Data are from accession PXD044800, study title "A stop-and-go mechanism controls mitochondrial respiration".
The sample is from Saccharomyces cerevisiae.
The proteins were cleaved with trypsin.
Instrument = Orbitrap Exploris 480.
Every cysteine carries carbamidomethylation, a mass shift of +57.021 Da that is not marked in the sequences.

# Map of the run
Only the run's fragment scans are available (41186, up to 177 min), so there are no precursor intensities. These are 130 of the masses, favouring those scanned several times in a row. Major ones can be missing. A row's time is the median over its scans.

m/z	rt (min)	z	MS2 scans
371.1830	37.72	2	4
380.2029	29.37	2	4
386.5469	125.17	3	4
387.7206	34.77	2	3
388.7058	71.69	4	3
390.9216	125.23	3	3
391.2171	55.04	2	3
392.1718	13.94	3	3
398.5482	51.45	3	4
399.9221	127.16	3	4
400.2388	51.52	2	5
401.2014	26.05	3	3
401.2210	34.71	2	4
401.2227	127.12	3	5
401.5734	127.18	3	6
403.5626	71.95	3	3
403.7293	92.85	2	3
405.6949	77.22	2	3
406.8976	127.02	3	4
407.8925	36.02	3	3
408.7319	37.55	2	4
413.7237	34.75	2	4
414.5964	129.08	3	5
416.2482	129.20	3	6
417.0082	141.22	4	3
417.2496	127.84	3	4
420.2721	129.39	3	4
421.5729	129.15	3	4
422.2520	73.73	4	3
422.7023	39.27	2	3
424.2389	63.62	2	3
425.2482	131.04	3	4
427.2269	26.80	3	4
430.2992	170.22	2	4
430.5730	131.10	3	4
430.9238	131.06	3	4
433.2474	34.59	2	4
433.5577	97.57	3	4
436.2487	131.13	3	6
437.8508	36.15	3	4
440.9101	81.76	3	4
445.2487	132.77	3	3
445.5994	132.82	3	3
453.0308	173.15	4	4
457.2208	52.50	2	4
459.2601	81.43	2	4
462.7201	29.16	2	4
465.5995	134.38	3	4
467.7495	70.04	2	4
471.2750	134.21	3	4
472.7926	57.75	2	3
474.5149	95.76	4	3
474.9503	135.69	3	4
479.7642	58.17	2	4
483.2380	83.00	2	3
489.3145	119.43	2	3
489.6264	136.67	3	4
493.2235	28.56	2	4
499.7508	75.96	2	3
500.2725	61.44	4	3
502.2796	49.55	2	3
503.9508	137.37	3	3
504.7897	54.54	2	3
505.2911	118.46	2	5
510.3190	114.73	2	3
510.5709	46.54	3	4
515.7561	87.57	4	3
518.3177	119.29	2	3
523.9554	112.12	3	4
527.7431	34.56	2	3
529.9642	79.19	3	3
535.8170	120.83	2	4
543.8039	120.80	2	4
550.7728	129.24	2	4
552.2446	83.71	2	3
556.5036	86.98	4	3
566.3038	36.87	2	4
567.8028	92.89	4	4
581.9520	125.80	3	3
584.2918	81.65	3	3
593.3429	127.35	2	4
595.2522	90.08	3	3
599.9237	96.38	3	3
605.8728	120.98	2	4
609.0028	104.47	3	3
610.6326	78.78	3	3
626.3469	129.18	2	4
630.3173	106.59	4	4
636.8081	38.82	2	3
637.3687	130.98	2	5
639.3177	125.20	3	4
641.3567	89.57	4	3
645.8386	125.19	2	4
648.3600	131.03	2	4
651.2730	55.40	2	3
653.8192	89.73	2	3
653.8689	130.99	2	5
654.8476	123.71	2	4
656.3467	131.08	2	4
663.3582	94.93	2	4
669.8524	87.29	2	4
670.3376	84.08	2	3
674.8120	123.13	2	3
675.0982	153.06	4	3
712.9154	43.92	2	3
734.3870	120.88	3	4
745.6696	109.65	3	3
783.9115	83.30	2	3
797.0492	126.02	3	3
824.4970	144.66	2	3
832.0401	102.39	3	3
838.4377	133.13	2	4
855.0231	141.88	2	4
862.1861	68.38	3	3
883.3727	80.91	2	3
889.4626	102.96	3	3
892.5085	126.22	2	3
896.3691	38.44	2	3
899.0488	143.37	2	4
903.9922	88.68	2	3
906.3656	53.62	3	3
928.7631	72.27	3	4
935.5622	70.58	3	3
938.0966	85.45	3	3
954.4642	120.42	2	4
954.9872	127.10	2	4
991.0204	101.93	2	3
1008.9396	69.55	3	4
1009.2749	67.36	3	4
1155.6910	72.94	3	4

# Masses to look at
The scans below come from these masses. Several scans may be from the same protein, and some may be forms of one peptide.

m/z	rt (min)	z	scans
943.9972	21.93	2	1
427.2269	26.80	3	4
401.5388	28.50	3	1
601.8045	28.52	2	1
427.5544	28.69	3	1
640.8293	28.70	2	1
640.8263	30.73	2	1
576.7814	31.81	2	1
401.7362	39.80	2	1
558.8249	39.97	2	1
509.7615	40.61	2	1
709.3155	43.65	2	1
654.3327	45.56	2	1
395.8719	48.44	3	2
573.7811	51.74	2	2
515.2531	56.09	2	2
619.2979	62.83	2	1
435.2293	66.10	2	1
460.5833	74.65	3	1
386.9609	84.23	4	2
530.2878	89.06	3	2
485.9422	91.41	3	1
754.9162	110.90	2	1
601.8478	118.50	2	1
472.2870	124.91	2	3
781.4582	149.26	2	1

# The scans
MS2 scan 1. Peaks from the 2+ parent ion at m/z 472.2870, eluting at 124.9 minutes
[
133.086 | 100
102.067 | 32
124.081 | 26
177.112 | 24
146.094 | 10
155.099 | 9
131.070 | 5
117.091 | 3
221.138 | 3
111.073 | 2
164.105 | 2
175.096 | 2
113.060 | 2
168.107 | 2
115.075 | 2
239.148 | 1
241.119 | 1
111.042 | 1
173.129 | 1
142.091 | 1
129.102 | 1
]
Assignments: no ion series assigned
Ranked matches: not identified

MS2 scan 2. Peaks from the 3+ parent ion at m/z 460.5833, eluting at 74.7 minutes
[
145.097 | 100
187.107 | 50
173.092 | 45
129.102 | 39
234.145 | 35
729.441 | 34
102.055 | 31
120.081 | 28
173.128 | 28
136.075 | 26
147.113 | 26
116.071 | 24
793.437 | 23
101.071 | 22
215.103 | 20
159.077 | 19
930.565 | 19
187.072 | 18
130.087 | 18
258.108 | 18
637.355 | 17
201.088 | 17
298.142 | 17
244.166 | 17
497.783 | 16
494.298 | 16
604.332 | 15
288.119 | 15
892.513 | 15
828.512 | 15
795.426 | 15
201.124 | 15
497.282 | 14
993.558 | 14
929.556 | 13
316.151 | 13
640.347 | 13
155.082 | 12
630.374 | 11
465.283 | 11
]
Assignments: 120.081 Imm-F | 129.102 y1-H2O | 130.087 y1-NH3 | 145.097 a2 | 147.113 y1 | 155.082 b2-H2O | 173.092 b2 | 244.166 y2 | 288.119 b3 | 298.142 int. DVT-H2O | 316.151 int. DVT | 465.283 y8-CH4SO++ | 497.282 y8++ | 497.783 y8++ iso1 | 604.332 y10++ | 630.374 y5-CH4SO | 729.441 y6-CH4SO | 793.437 y6 | 828.512 y7-CH4SO | 892.513 y7 | 929.556 y8-CH4SO | 993.558 y8
Ranked matches:
* TADVTVVM[+15.9949]RFPK | very high, 99%
Protein: Elongation factor Tu, mitochondrial (TUF1, P02992)

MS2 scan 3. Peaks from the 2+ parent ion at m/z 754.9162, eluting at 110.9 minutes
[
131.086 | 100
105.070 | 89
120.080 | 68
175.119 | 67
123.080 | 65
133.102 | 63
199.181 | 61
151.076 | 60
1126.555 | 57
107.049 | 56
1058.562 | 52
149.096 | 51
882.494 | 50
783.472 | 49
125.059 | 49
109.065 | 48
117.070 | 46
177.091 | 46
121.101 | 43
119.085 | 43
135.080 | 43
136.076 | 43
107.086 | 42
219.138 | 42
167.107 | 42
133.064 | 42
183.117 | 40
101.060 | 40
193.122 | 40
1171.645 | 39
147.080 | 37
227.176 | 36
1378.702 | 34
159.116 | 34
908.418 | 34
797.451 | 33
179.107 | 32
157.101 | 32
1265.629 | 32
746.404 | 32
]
Assignments: 120.080 Imm-F | 136.076 Imm-Y | 175.119 y1 | 199.181 a2 | 227.176 b2 | 746.404 prec-NH3++ | 797.451 b7 | 1058.562 b9 | 1126.555 y9 | 1171.645 b10 | 1265.629 y10-NH3 | 1378.702 y11-NH3
Ranked matches:
* ILRDEGLFNLYR | very high, 99%
Protein: Mitochondrial GTP/GDP carrier protein 1 (GGC1, P38988)

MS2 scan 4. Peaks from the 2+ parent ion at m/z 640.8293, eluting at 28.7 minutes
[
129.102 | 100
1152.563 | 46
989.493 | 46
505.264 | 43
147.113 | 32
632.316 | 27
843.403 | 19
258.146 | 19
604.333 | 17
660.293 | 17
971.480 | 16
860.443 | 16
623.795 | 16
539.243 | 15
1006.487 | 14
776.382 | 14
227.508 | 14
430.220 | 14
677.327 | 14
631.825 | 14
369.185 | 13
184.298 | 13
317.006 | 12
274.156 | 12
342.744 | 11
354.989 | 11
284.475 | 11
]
Assignments: 129.102 y1-H2O | 147.113 y1 | 258.146 y2-NH3 | 274.156 b2-H2O | 430.220 b7-H2O++ | 505.264 y4 | 604.333 y5 | 631.825 prec-H2O++ | 632.316 prec-NH3++ | 660.293 b5-NH3 | 677.327 b5 | 860.443 y7 | 971.480 y8-H2O | 989.493 y8 | 1006.487 b8 | 1152.563 y9
Ranked matches:
* KYEQQVTQ[+0.9840]QK | high, 85%
* KYEQQVTQQ[+0.9840]K | very low, 10%
Protein: Cytochrome c oxidase assembly protein COX14 (COX14, P39103)

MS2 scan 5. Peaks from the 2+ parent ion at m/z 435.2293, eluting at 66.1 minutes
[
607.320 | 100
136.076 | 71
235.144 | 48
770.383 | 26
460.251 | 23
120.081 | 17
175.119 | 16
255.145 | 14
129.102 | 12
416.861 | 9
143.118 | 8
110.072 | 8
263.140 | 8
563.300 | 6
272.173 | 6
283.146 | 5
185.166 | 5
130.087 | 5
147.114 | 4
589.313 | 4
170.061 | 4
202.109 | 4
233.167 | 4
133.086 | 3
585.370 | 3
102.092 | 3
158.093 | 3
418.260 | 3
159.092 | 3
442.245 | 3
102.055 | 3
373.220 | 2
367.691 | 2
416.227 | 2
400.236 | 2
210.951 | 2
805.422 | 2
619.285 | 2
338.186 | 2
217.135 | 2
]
Assignments: 120.081 Imm-F | 136.076 Imm-Y | 158.093 y1-NH3 | 175.119 y1 | 235.144 a2 | 255.145 y2-NH3 | 263.140 b2 | 272.173 y2 | 373.220 y3 | 442.245 y4-H2O | 460.251 y4 | 589.313 y5-H2O | 607.320 y5 | 770.383 y6
Ranked matches:
* VYFSTPR | very high, 99%
Protein: Protein SCO2, mitochondrial (SCO2, P38072)

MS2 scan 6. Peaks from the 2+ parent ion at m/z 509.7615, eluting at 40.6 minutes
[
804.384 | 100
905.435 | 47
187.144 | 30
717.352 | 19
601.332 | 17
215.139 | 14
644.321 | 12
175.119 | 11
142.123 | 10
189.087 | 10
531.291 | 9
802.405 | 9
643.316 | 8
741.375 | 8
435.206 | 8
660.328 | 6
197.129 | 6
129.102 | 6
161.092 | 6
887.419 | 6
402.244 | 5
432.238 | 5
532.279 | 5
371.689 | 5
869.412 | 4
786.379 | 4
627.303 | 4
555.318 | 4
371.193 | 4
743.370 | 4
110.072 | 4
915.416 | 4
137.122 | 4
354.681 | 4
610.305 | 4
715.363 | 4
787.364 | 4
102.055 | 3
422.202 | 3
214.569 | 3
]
Assignments: 102.055 Imm-E | 161.092 int. TS-CO | 175.119 y1 | 187.144 a2 | 189.087 int. TS | 197.129 b2-H2O | 215.139 b2 | 402.244 y3 | 531.291 y4 | 643.316 y5-NH3 | 660.328 y5 | 717.352 y6 | 786.379 y7-H2O | 787.364 y7-NH3 | 804.384 y7 | 887.419 y8-H2O | 905.435 y8
Ranked matches:
* ITSGQ[+0.9840]ELNR | high, 95%
Protein: Mitochondrial GTP/GDP carrier protein 1 (GGC1, P38988)

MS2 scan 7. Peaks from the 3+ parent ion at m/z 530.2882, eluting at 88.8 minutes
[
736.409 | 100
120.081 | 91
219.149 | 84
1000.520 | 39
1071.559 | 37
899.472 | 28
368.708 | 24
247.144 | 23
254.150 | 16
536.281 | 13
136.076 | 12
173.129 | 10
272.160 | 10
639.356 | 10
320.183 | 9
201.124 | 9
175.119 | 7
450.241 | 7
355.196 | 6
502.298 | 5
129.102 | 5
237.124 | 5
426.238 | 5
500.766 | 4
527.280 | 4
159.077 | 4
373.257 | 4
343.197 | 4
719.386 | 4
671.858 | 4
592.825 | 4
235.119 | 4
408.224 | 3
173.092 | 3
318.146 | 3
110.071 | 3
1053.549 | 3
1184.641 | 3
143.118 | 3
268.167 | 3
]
Assignments: 110.071 Imm-H | 120.081 Imm-F | 136.076 Imm-Y | 159.077 int. AS | 173.092 int. AT | 173.129 int. SI-CO | 175.119 y1 | 201.124 int. SI | 219.149 a2 | 235.119 int. PH | 247.144 b2 | 254.150 int. ASI-H2O | 272.160 int. ASI | 320.183 y5++ | 343.197 int. ASIA | 368.708 y6++ | 373.257 y3 | 450.241 y7++ | 500.766 y8++ | 502.298 y4 | 527.280 y9-H2O++ | 536.281 y9++ | 592.825 y10++ | 639.356 y5 | 671.858 y12++ | 719.386 y6-NH3 | 736.409 y6 | 899.472 y7 | 1000.520 y8 | 1053.549 y9-H2O | 1071.559 y9 | 1184.641 y10
Ranked matches:
* FVASIATYPHEVVR | very high, 99%
Protein: Mitochondrial pyrimidine nucleotide transporter RIM2 (RIM2, P38127)

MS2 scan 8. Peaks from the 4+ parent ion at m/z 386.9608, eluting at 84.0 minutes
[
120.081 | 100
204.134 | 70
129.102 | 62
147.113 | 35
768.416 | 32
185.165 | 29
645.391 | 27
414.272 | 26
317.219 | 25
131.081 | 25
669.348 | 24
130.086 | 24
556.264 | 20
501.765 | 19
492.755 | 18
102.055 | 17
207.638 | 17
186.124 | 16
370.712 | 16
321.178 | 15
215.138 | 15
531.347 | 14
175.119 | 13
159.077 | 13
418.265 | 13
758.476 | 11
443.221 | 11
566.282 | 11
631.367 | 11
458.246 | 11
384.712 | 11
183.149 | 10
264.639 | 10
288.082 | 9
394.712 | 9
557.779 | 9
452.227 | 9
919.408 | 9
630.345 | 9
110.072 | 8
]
Assignments: 102.055 Imm-E | 110.072 Imm-H | 120.081 Imm-F | 129.102 y1-H2O | 130.086 y1-NH3 | 147.113 y1 | 185.165 a2 | 186.124 y2-H2O | 204.134 y2 | 207.638 y4++ | 317.219 y3 | 384.712 b6++ | 414.272 y4 | 458.246 b7++ | 492.755 b8-H2O++ | 501.765 b8++ | 556.264 int. FRDH | 566.282 b9++ | 630.345 y6 | 768.416 b6
Ranked matches:
* VIFRDHFSEPLGK | very high, 99%
Protein: Mitochondrial GTP/GDP carrier protein 1 (GGC1, P38988)

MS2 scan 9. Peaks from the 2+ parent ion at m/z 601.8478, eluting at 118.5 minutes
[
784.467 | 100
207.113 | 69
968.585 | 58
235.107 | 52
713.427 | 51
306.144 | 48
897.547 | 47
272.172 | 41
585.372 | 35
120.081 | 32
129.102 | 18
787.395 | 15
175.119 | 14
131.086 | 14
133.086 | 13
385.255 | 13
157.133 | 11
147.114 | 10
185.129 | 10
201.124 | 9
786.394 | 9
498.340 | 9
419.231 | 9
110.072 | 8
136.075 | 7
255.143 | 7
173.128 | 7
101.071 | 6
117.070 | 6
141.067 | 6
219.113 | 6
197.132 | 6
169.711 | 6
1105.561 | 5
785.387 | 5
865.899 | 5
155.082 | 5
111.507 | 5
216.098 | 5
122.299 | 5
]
Assignments: 101.071 Imm-Q | 120.081 Imm-F | 157.133 int. AL-CO | 173.128 int. SL-CO | 175.119 y1 | 185.129 int. AL | 201.124 int. SL | 207.113 a2 | 216.098 int. QS | 219.113 int. FA | 235.107 b2 | 255.143 y2-NH3 | 272.172 y2 | 306.144 b3 | 385.255 y3 | 419.231 b4 | 498.340 y4 | 585.372 y5 | 713.427 y6 | 784.467 y7 | 897.547 y8 | 968.585 y9
Ranked matches:
* SFALAQSLIPR | very high, 99%
Protein: Mitochondrial GTP/GDP carrier protein 1 (GGC1, P38988)

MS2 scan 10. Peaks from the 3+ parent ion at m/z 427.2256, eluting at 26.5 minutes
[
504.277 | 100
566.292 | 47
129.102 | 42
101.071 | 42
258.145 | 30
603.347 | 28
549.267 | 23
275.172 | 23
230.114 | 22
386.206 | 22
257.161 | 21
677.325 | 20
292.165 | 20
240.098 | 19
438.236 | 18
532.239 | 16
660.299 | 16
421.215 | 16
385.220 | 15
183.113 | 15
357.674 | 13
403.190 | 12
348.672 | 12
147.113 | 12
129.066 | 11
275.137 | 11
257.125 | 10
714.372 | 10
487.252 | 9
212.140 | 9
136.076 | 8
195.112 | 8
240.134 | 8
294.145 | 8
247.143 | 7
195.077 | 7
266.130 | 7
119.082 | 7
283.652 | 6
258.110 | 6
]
Compared with scan 4, this peptide measures about 0.99 Da lighter. Recurring here: scan 4's b5 and y1. Moved by the same mass: scan 4's y4 to 504.277, y5 to 603.347.
Assignments: 101.071 Imm-Q | 129.102 y1-H2O | 136.076 Imm-Y | 147.113 y1 | 230.114 int. TQ | 240.098 int. EQ-H2O | 257.125 int. QQ | 257.161 y2-H2O | 258.110 int. EQ | 258.145 y2-NH3 | 266.130 b4-H2O++ | 275.137 b4++ | 275.172 y2 | 292.165 b2 | 385.220 y3-H2O | 386.206 y3-NH3 | 487.252 y4-NH3 | 504.277 y4 | 532.239 b4-NH3 | 549.267 b4 | 603.347 y5 | 660.299 b5-NH3 | 677.325 b5 | 714.372 y6-NH3
Ranked matches:
* KYEQQVTQQK | very high, 99%
Protein: Cytochrome c oxidase assembly protein COX14 (COX14, P39103)

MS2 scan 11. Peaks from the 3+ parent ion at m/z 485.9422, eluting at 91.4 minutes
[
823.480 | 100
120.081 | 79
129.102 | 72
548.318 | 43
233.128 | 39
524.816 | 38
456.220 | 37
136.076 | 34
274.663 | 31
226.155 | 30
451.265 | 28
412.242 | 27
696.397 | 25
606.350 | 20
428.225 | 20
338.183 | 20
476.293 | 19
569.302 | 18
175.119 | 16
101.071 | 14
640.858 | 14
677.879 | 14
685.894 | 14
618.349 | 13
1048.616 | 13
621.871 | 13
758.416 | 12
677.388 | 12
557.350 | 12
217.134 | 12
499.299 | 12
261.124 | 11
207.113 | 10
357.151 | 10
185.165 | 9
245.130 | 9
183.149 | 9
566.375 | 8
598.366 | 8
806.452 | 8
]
Assignments: 101.071 Imm-Q | 120.081 Imm-F | 136.076 Imm-Y | 175.119 y1 | 217.134 a2 | 226.155 int. PK | 233.128 int. PY-CO | 245.130 b2 | 261.124 int. PY | 412.242 y7++ | 451.265 int. PKPQ | 476.293 y8++ | 499.299 y4 | 524.816 y9++ | 598.366 y5 | 606.350 y10++ | 806.452 y7-NH3 | 823.480 y7 | 1048.616 y9
Ranked matches:
* FPYPKPQVNLPR | very high, 99%
Protein: Mitochondrial inner membrane protease subunit 2 (IMP2, P46972)

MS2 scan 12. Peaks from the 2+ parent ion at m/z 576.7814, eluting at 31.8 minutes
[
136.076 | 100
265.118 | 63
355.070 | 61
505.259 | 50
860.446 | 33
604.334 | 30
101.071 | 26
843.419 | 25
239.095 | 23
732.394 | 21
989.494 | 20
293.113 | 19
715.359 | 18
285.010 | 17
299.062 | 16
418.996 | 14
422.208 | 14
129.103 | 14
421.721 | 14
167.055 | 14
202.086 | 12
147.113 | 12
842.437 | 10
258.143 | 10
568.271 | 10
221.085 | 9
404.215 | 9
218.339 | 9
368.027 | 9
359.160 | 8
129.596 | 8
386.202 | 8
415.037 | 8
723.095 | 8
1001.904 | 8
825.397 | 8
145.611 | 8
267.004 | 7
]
Compared with scan 4, the neutral mass is about 128.10 Da lighter. Shared peaks include that scan's y1, y4, y5, y7 and y8.
Assignments: 101.071 Imm-Q | 129.103 y1-H2O | 136.076 Imm-Y | 147.113 y1 | 258.143 y2-H2O | 265.118 a2 | 293.113 b2 | 359.160 int. TQQ[+0.9840] | 386.202 y3-H2O | 404.215 y3 | 421.721 y7-H2O++ | 422.208 y7-NH3++ | 505.259 y4 | 568.271 prec-NH3++ | 604.334 y5 | 715.359 y6-NH3 | 732.394 y6 | 842.437 y7-H2O | 843.419 y7-NH3 | 860.446 y7 | 989.494 y8
Ranked matches:
* YEQQVTQQ[+0.9840]K | low, 50%
* YEQQVTQ[+0.9840]QK | low, 50%
Protein: Cytochrome c oxidase assembly protein COX14 (COX14, P39103)

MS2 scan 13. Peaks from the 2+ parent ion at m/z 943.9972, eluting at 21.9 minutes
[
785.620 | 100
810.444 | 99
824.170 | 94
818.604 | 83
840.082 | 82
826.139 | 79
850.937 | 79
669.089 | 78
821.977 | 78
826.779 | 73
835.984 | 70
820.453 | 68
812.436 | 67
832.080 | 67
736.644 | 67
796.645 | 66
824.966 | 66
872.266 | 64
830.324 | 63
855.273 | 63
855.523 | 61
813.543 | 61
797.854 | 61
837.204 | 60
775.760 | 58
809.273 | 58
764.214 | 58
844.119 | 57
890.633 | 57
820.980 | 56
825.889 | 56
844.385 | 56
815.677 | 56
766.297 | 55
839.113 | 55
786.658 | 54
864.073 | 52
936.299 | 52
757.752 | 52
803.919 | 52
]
Assignments: 812.436 b7
Ranked matches:
* IDEIVEISRNFFFEK at M+1 | low, 45%
Protein: Fatty aldehyde dehydrogenase HFD1 (HFD1, Q04458), if the peptide is right

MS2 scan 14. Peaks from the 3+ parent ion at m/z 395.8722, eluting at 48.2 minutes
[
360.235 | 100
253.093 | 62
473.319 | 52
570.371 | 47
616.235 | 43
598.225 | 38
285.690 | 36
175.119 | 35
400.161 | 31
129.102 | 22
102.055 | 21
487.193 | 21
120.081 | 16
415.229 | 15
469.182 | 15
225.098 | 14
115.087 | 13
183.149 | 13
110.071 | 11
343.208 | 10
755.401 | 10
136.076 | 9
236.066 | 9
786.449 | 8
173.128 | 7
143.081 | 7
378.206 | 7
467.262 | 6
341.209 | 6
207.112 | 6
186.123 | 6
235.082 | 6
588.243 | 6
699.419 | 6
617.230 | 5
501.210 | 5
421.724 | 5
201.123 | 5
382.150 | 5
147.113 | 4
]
Assignments: 102.055 Imm-E | 110.071 Imm-H | 120.081 Imm-F | 175.119 y1 | 186.123 int. GK | 225.098 a2 | 235.082 b2-H2O | 253.093 b2 | 285.690 y5++ | 341.209 y6-H2O++ | 343.208 y3-NH3 | 360.235 y3 | 382.150 b3-H2O | 400.161 b3 | 467.262 y8++ | 469.182 b4-H2O | 473.319 y4 | 487.193 b4 | 501.210 int. HFSE | 570.371 y5 | 588.243 a5 | 598.225 b5-H2O | 616.235 b5 | 699.419 y6 | 786.449 y7
Ranked matches:
* DHFSEPLGKR | very high, 99%
Protein: Mitochondrial GTP/GDP carrier protein 1 (GGC1, P38988)

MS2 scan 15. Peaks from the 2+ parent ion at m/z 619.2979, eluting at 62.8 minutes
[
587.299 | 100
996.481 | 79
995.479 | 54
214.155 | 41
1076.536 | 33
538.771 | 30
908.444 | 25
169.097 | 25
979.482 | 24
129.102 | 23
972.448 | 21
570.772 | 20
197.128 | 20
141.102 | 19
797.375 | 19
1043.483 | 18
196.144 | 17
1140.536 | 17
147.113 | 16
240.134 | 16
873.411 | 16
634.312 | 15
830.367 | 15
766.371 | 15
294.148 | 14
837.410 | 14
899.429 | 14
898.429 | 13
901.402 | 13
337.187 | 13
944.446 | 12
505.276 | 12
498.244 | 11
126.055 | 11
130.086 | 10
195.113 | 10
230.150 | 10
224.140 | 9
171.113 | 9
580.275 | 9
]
Assignments: 129.102 y1-H2O | 130.086 y1-NH3 | 147.113 y1 | 195.113 b2 | 230.150 y2-CH4SO | 240.134 int. PAA | 294.148 y2 | 337.187 b4 | 538.771 y11-CH4SO++ | 570.772 y11++ | 580.275 y5 | 587.299 prec-CH4SO++ | 766.371 y7-CH4SO | 830.367 y7 | 837.410 y8-CH4SO | 873.411 b9 | 901.402 y8 | 908.444 y9-CH4SO | 944.446 b10 | 972.448 y9 | 979.482 y10-CH4SO | 1043.483 y10 | 1076.536 y11-CH4SO | 1140.536 y11
Ranked matches:
* PPAAASYSQAM[+15.9949]K | very high, 99%
Protein: Protein MMF1, mitochondrial (MMF1, P40185)

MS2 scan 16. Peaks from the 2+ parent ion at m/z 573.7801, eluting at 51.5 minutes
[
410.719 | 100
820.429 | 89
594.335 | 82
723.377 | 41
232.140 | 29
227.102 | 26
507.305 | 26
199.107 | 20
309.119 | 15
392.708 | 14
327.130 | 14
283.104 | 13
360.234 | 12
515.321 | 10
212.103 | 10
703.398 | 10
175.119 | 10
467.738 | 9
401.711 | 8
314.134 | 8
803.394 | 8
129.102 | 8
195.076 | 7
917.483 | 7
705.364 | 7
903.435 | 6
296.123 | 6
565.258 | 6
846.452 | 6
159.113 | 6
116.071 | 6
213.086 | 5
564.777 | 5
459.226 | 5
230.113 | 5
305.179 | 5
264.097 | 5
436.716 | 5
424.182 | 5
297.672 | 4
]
Assignments: 175.119 y1 | 195.076 b2-H2O | 199.107 int. PE-CO | 212.103 int. NP | 213.086 b2 | 227.102 int. PE | 232.140 y2 | 296.123 int. PES-H2O | 297.672 y5++ | 309.119 b3-H2O | 314.134 int. PES | 327.130 b3 | 360.234 y3 | 401.711 y7-H2O++ | 410.719 y7++ | 424.182 b4 | 459.226 y8-NH3++ | 467.738 y8++ | 507.305 y4 | 564.777 prec-H2O++ | 594.335 y5 | 705.364 y6-H2O | 723.377 y6 | 820.429 y7
Ranked matches:
* [-17.0265]-QTNPESFKGR | very high, 99%
Protein: Mitochondrial GTP/GDP carrier protein 1 (GGC1, P38988)

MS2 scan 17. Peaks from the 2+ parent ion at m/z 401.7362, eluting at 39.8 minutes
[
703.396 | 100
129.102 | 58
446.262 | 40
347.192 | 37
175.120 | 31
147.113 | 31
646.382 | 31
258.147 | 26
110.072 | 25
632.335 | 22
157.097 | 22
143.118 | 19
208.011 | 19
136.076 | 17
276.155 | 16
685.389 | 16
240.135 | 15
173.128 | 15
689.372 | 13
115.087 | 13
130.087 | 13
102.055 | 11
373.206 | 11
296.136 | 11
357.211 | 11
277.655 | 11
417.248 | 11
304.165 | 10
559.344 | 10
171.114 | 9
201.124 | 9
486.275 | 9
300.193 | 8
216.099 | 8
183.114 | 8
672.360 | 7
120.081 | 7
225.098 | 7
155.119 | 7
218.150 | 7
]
Assignments: 102.055 Imm-E | 129.102 a2 | 130.087 y1-NH3 | 143.118 int. VA-CO | 147.113 y1 | 157.097 b2 | 171.114 int. VA | 173.128 int. SI-CO | 183.114 int. SI-H2O | 201.124 int. SI | 258.147 y2-H2O | 276.155 y2 | 300.193 int. SIV | 347.192 y3 | 357.211 b4 | 446.262 y4 | 559.344 y5 | 646.382 y6 | 685.389 y7-H2O | 703.396 y7
Ranked matches:
* VGSIVAEK | very high, 99%
Protein: Fatty aldehyde dehydrogenase HFD1 (HFD1, Q04458)

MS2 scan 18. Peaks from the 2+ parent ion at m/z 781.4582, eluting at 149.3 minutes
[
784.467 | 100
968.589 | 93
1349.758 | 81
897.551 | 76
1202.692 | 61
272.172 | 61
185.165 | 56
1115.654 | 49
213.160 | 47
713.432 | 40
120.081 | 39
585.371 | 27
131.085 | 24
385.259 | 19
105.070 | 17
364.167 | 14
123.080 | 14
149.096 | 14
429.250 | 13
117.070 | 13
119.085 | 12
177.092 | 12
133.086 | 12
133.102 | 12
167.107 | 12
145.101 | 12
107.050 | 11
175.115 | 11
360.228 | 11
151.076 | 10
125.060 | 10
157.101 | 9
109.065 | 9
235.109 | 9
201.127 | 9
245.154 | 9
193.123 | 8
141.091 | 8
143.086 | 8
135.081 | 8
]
Against scan 9, the neutral mass is about 359.22 Da heavier. The peaks in common include that scan's y2, y3, y5, y6, y7, y8 and y9.
Assignments: 120.081 Imm-F | 185.165 a2 | 213.160 b2 | 235.109 int. FS | 272.172 y2 | 360.228 b3 | 385.259 y3 | 429.250 b4-H2O | 585.371 y5 | 713.432 y6 | 784.467 y7 | 897.551 y8 | 968.589 y9 | 1115.654 y10 | 1202.692 y11 | 1349.758 y12
Ranked matches:
* LVFSFALAQSLIPR | very high, 99%
Protein: Mitochondrial GTP/GDP carrier protein 1 (GGC1, P38988)

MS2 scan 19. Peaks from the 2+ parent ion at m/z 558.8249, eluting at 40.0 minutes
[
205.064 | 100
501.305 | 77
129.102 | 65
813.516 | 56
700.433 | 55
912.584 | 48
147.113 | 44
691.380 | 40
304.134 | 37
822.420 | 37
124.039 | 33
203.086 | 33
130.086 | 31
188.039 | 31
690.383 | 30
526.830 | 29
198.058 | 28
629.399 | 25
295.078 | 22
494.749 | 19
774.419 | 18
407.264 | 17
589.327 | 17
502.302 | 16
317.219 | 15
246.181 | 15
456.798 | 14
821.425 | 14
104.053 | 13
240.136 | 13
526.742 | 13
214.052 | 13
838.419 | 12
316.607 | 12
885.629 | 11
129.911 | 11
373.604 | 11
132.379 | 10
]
Assignments: 104.053 Imm-M | 129.102 y1-H2O | 130.086 y1-NH3 | 147.113 y1 | 205.064 b2 | 240.136 b3-CH4SO | 246.181 y2 | 304.134 b3 | 407.264 y8++ | 456.798 y9++ | 501.305 y5 | 526.830 prec-CH4SO++ | 629.399 y6 | 700.433 y7 | 813.516 y8 | 912.584 y9
Ranked matches:
* GM[+15.9949]VLAKPGTVK | very high, 99%
Protein: Elongation factor Tu, mitochondrial (TUF1, P02992)
Likely interfering peptide: M[+15.9949]M[+15.9949]MTSGQAVK/2 at m/z 558.25, with 295.078 b2 | 317.219 y3 | 502.302 y5 | 589.327 y6 | 690.383 y7 | 821.425 y8

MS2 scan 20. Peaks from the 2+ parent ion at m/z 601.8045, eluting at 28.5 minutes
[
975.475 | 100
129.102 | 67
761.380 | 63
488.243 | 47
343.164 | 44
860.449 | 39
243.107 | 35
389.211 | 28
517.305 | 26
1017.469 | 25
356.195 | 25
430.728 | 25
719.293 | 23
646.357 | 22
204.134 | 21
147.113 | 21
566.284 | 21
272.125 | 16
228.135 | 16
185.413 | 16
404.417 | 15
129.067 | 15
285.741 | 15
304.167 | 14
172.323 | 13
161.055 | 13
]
Assignments: 129.067 b2 | 129.102 y1-H2O | 147.113 y1 | 204.134 y2 | 228.135 b3 | 243.107 int. GQG | 272.125 int. GVD | 343.164 b4 | 389.211 y4 | 430.728 y8++ | 488.243 y9++ | 517.305 y5 | 566.284 y11++ | 646.357 y6 | 761.380 y7 | 860.449 y8 | 975.475 y9
Ranked matches:
* AGVDVDEKGQGK | very high, 99%
Protein: Mitochondrial import inner membrane translocase subunit TIM50 (TIM50, Q02776)

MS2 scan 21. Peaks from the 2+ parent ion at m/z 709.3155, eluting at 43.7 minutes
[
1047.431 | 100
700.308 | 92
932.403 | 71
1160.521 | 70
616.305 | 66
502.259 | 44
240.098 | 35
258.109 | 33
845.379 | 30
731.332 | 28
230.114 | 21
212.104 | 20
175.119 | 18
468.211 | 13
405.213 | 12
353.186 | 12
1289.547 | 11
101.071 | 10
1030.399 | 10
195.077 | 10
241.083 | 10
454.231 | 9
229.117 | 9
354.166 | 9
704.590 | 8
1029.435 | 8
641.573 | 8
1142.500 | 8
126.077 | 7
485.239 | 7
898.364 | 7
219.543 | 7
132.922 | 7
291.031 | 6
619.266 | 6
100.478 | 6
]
Assignments: 101.071 a1 | 175.119 y1 | 212.104 int. NP | 229.117 int. ID | 230.114 a2 | 240.098 b2-H2O | 241.083 b2-NH3 | 258.109 b2 | 353.186 b3-H2O | 354.166 b3-NH3 | 405.213 y3 | 468.211 b4-H2O | 485.239 y4-NH3 | 502.259 y4 | 616.305 y5 | 700.308 prec-H2O++ | 731.332 y6 | 845.379 y7 | 898.364 b8-H2O | 932.403 y8 | 1029.435 y9-H2O | 1030.399 y9-NH3 | 1047.431 y9 | 1142.500 y10-H2O | 1160.521 y10 | 1289.547 y11
Ranked matches:
* QEIDSNDNPTER | very high, 99%
Protein: Small ribosomal subunit protein uS2m (MRP4, P32902)

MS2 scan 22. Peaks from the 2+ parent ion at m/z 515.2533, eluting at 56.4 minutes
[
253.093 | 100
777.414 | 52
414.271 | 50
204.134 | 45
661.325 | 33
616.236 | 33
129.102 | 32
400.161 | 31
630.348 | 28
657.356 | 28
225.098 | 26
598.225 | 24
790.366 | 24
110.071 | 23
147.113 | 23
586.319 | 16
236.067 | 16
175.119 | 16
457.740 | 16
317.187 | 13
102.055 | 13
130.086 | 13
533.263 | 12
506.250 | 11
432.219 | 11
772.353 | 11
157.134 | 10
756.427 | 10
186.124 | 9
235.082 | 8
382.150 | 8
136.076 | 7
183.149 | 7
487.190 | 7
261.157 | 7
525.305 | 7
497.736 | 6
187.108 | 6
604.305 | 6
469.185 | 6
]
Compared with scan 14, this peptide measures about 156.10 Da lighter. Shared peaks include that scan's b2, b3, b4 and b5. Shifted by that mass: that scan's y3 to 204.134 (y2 here), y5 to 414.271 (y4 here), y7 to 630.348 (y6 here).
Assignments: 102.055 Imm-E | 110.071 Imm-H | 129.102 y1-H2O | 130.086 y1-NH3 | 147.113 y1 | 186.124 y2-H2O | 187.108 y2-NH3 | 204.134 y2 | 225.098 a2 | 235.082 b2-H2O | 253.093 b2 | 382.150 b3-H2O | 400.161 b3 | 414.271 y4 | 457.740 y8++ | 469.185 b4-H2O | 487.190 b4 | 506.250 prec-H2O++ | 525.305 y5-H2O | 598.225 b5-H2O | 616.236 b5 | 630.348 y6 | 777.414 y7
Ranked matches:
* DHFSEPLGK | very high, 99%
Protein: Mitochondrial GTP/GDP carrier protein 1 (GGC1, P38988)

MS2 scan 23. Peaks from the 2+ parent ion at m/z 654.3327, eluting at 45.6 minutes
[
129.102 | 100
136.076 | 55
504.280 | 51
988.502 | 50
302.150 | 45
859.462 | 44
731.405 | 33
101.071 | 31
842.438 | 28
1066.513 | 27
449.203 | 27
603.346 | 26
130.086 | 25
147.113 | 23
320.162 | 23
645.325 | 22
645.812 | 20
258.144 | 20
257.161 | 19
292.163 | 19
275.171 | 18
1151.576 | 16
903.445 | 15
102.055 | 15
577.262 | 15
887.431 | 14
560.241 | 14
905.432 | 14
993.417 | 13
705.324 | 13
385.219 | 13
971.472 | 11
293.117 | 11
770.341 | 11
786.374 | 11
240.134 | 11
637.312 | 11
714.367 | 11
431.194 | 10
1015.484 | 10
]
Compared with scan 10, this peptide measures about 28.00 Da heavier. Shared peaks include that scan's y1, y2, y4 and y5. Shifted by that mass: that scan's b2 to 320.162, b4 to 577.262, b5 to 705.324.
Assignments: 101.071 Imm-Q | 102.055 Imm-E | 129.102 a1 | 130.086 y1-NH3 | 136.076 Imm-Y | 147.113 y1 | 257.161 y2-H2O | 258.144 y2-NH3 | 275.171 y2 | 292.163 a2 | 302.150 b2-H2O | 320.162 b2 | 385.219 y3-H2O | 431.194 b3-H2O | 449.203 b3 | 504.280 y4 | 560.241 b4-NH3 | 577.262 b4 | 603.346 y5 | 645.325 prec-H2O++ | 645.812 prec-NH3++ | 705.324 b5 | 714.367 y6-NH3 | 731.405 y6 | 786.374 b6-H2O | 842.438 y7-NH3 | 859.462 y7 | 887.431 b7-H2O | 905.432 b7 | 971.472 y8-NH3 | 988.502 y8 | 1015.484 b8-H2O | 1151.576 y9
Ranked matches:
* [+27.9949]-KYEQQVTQQK | high, 90%
Protein: Cytochrome c oxidase assembly protein COX14 (COX14, P39103)

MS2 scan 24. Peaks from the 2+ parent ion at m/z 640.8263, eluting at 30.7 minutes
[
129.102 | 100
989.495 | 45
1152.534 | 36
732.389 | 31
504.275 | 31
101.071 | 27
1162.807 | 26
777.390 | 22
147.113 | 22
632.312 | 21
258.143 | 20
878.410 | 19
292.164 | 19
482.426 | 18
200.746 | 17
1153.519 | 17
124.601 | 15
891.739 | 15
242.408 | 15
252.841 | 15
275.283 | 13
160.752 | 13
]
Against scan 10, the neutral mass is about 0.98 Da heavier. Shared peaks include that scan's b2, y1 and y4.
Assignments: 101.071 Imm-Q | 129.102 y1-H2O | 147.113 y1 | 258.143 y2-NH3 | 292.164 b2 | 504.275 y4 | 632.312 prec-NH3++ | 732.389 y6 | 777.390 b6 | 878.410 b7 | 989.495 y8 | 1152.534 y9
Ranked matches:
* KYEQQ[+0.9840]VTQQK | moderate, 75%
* KYEQ[+0.9840]QVTQQK | very low, 20%
Protein: Cytochrome c oxidase assembly protein COX14 (COX14, P39103)

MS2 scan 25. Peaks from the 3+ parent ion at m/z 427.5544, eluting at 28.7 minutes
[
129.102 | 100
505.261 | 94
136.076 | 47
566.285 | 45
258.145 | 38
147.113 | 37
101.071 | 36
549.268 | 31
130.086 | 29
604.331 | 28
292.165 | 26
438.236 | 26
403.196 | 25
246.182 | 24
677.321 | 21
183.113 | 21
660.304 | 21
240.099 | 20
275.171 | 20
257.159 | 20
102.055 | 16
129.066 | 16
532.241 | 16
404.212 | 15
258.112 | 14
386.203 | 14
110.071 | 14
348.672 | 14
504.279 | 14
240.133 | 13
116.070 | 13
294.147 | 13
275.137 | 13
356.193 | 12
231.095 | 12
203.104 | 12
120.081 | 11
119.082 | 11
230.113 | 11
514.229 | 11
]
Same neutral mass as scan 4, at another charge and at about the same time. Shared peaks include that scan's b5, y1, y4 and y5.
Assignments: 101.071 Imm-Q | 102.055 Imm-E | 129.102 y1-H2O | 130.086 y1-NH3 | 136.076 Imm-Y | 147.113 y1 | 203.104 int. TQ[+0.9840]-CO | 231.095 int. TQ[+0.9840] | 257.159 y2-H2O | 258.145 y2-NH3 | 275.137 b4++ | 275.171 y2 | 292.165 b2 | 356.193 int. QQV | 386.203 y3-H2O | 403.196 b3-H2O | 404.212 y3 | 505.261 y4 | 532.241 b4-NH3 | 549.268 b4 | 604.331 y5 | 660.304 b5-NH3 | 677.321 b5
Ranked matches:
* KYEQQVTQ[+0.9840]QK | very high, 98%
Protein: Cytochrome c oxidase assembly protein COX14 (COX14, P39103)

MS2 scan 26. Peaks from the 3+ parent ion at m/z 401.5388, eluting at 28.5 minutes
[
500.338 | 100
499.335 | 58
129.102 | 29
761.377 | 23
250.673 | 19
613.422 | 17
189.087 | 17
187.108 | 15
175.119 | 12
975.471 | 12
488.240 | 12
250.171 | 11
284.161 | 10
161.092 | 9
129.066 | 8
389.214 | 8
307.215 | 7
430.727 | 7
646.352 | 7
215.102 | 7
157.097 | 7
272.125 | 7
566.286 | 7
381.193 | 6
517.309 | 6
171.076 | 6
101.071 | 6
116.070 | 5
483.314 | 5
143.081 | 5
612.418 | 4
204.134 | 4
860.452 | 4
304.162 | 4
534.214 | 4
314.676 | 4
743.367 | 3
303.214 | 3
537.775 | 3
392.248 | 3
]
Same neutral mass as scan 20, at another charge and at about the same time. Recurring here: that scan's y5, y6, y7, y8, y8++, y9, y9++ and y11++.
Assignments: 101.071 a2 | 129.066 b2 | 129.102 y1-H2O | 187.108 y2-NH3 | 204.134 y2 | 272.125 int. GVD | 314.676 y6-H2O++ | 381.193 y7++ | 389.214 y4 | 430.727 y8++ | 488.240 y9++ | 517.309 y5 | 537.775 y10++ | 566.286 y11++ | 646.352 y6 | 743.367 y7-H2O | 761.377 y7 | 860.452 y8 | 975.471 y9
Ranked matches:
* AGVDVDEKGQGK | very high, 99%
Protein: Mitochondrial import inner membrane translocase subunit TIM50 (TIM50, Q02776)

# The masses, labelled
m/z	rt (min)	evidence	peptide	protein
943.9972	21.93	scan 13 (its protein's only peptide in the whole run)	IDEIVEISRNFFFEK at M+1 (only a guess)	HFD1, if the peptide is right (rests on one peptide)
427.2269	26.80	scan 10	KYEQQVTQQK	COX14
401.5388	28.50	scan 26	AGVDVDEKGQGK	TIM50
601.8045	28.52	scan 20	AGVDVDEKGQGK	TIM50
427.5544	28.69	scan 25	KYEQQVTQ[+0.9840]QK	COX14
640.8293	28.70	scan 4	KYEQQVTQ[+0.9840]QK (site uncertain)	COX14
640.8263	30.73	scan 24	KYEQQ[+0.9840]VTQQK (site uncertain)	COX14
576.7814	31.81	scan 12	YEQQVTQQ[+0.9840]K (site uncertain)	COX14
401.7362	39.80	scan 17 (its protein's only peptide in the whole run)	VGSIVAEK	HFD1 (rests on one peptide)
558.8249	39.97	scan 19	GM[+15.9949]VLAKPGTVK	TUF1
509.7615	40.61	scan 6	ITSGQ[+0.9840]ELNR	GGC1
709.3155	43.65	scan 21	QEIDSNDNPTER	MRP4
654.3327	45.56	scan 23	[+27.9949]-KYEQQVTQQK	COX14
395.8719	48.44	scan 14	DHFSEPLGKR	GGC1
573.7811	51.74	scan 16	[-17.0265]-QTNPESFKGR	GGC1
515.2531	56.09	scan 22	DHFSEPLGK	GGC1
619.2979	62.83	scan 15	PPAAASYSQAM[+15.9949]K	MMF1
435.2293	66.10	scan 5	VYFSTPR	SCO2
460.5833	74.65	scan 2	TADVTVVM[+15.9949]RFPK	TUF1
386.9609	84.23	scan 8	VIFRDHFSEPLGK	GGC1
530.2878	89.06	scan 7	FVASIATYPHEVVR	RIM2
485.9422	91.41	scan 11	FPYPKPQVNLPR	IMP2
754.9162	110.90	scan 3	ILRDEGLFNLYR	GGC1
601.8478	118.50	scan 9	SFALAQSLIPR	GGC1
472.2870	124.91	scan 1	unknown	-
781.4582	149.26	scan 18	LVFSFALAQSLIPR	GGC1

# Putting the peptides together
- Scans 2 and 19: 2 peptides of Elongation factor Tu, mitochondrial (TUF1, P02992). These scans cover residues 329-339 and 374-385 of its 437 residues.
- Scans 3, 6, 8, 9, 14, 16, 18 and 22: 8 peptides of Mitochondrial GTP/GDP carrier protein 1 (GGC1, P38988). These scans cover residues 45-67, 147-156, 161-172 and 280-293 of its 300 residues.
- Scans 4, 10, 12, 23, 24 and 25: 2 peptides of Cytochrome c oxidase assembly protein COX14 (COX14, P39103). These scans cover residues 43-52 of its 70 residues.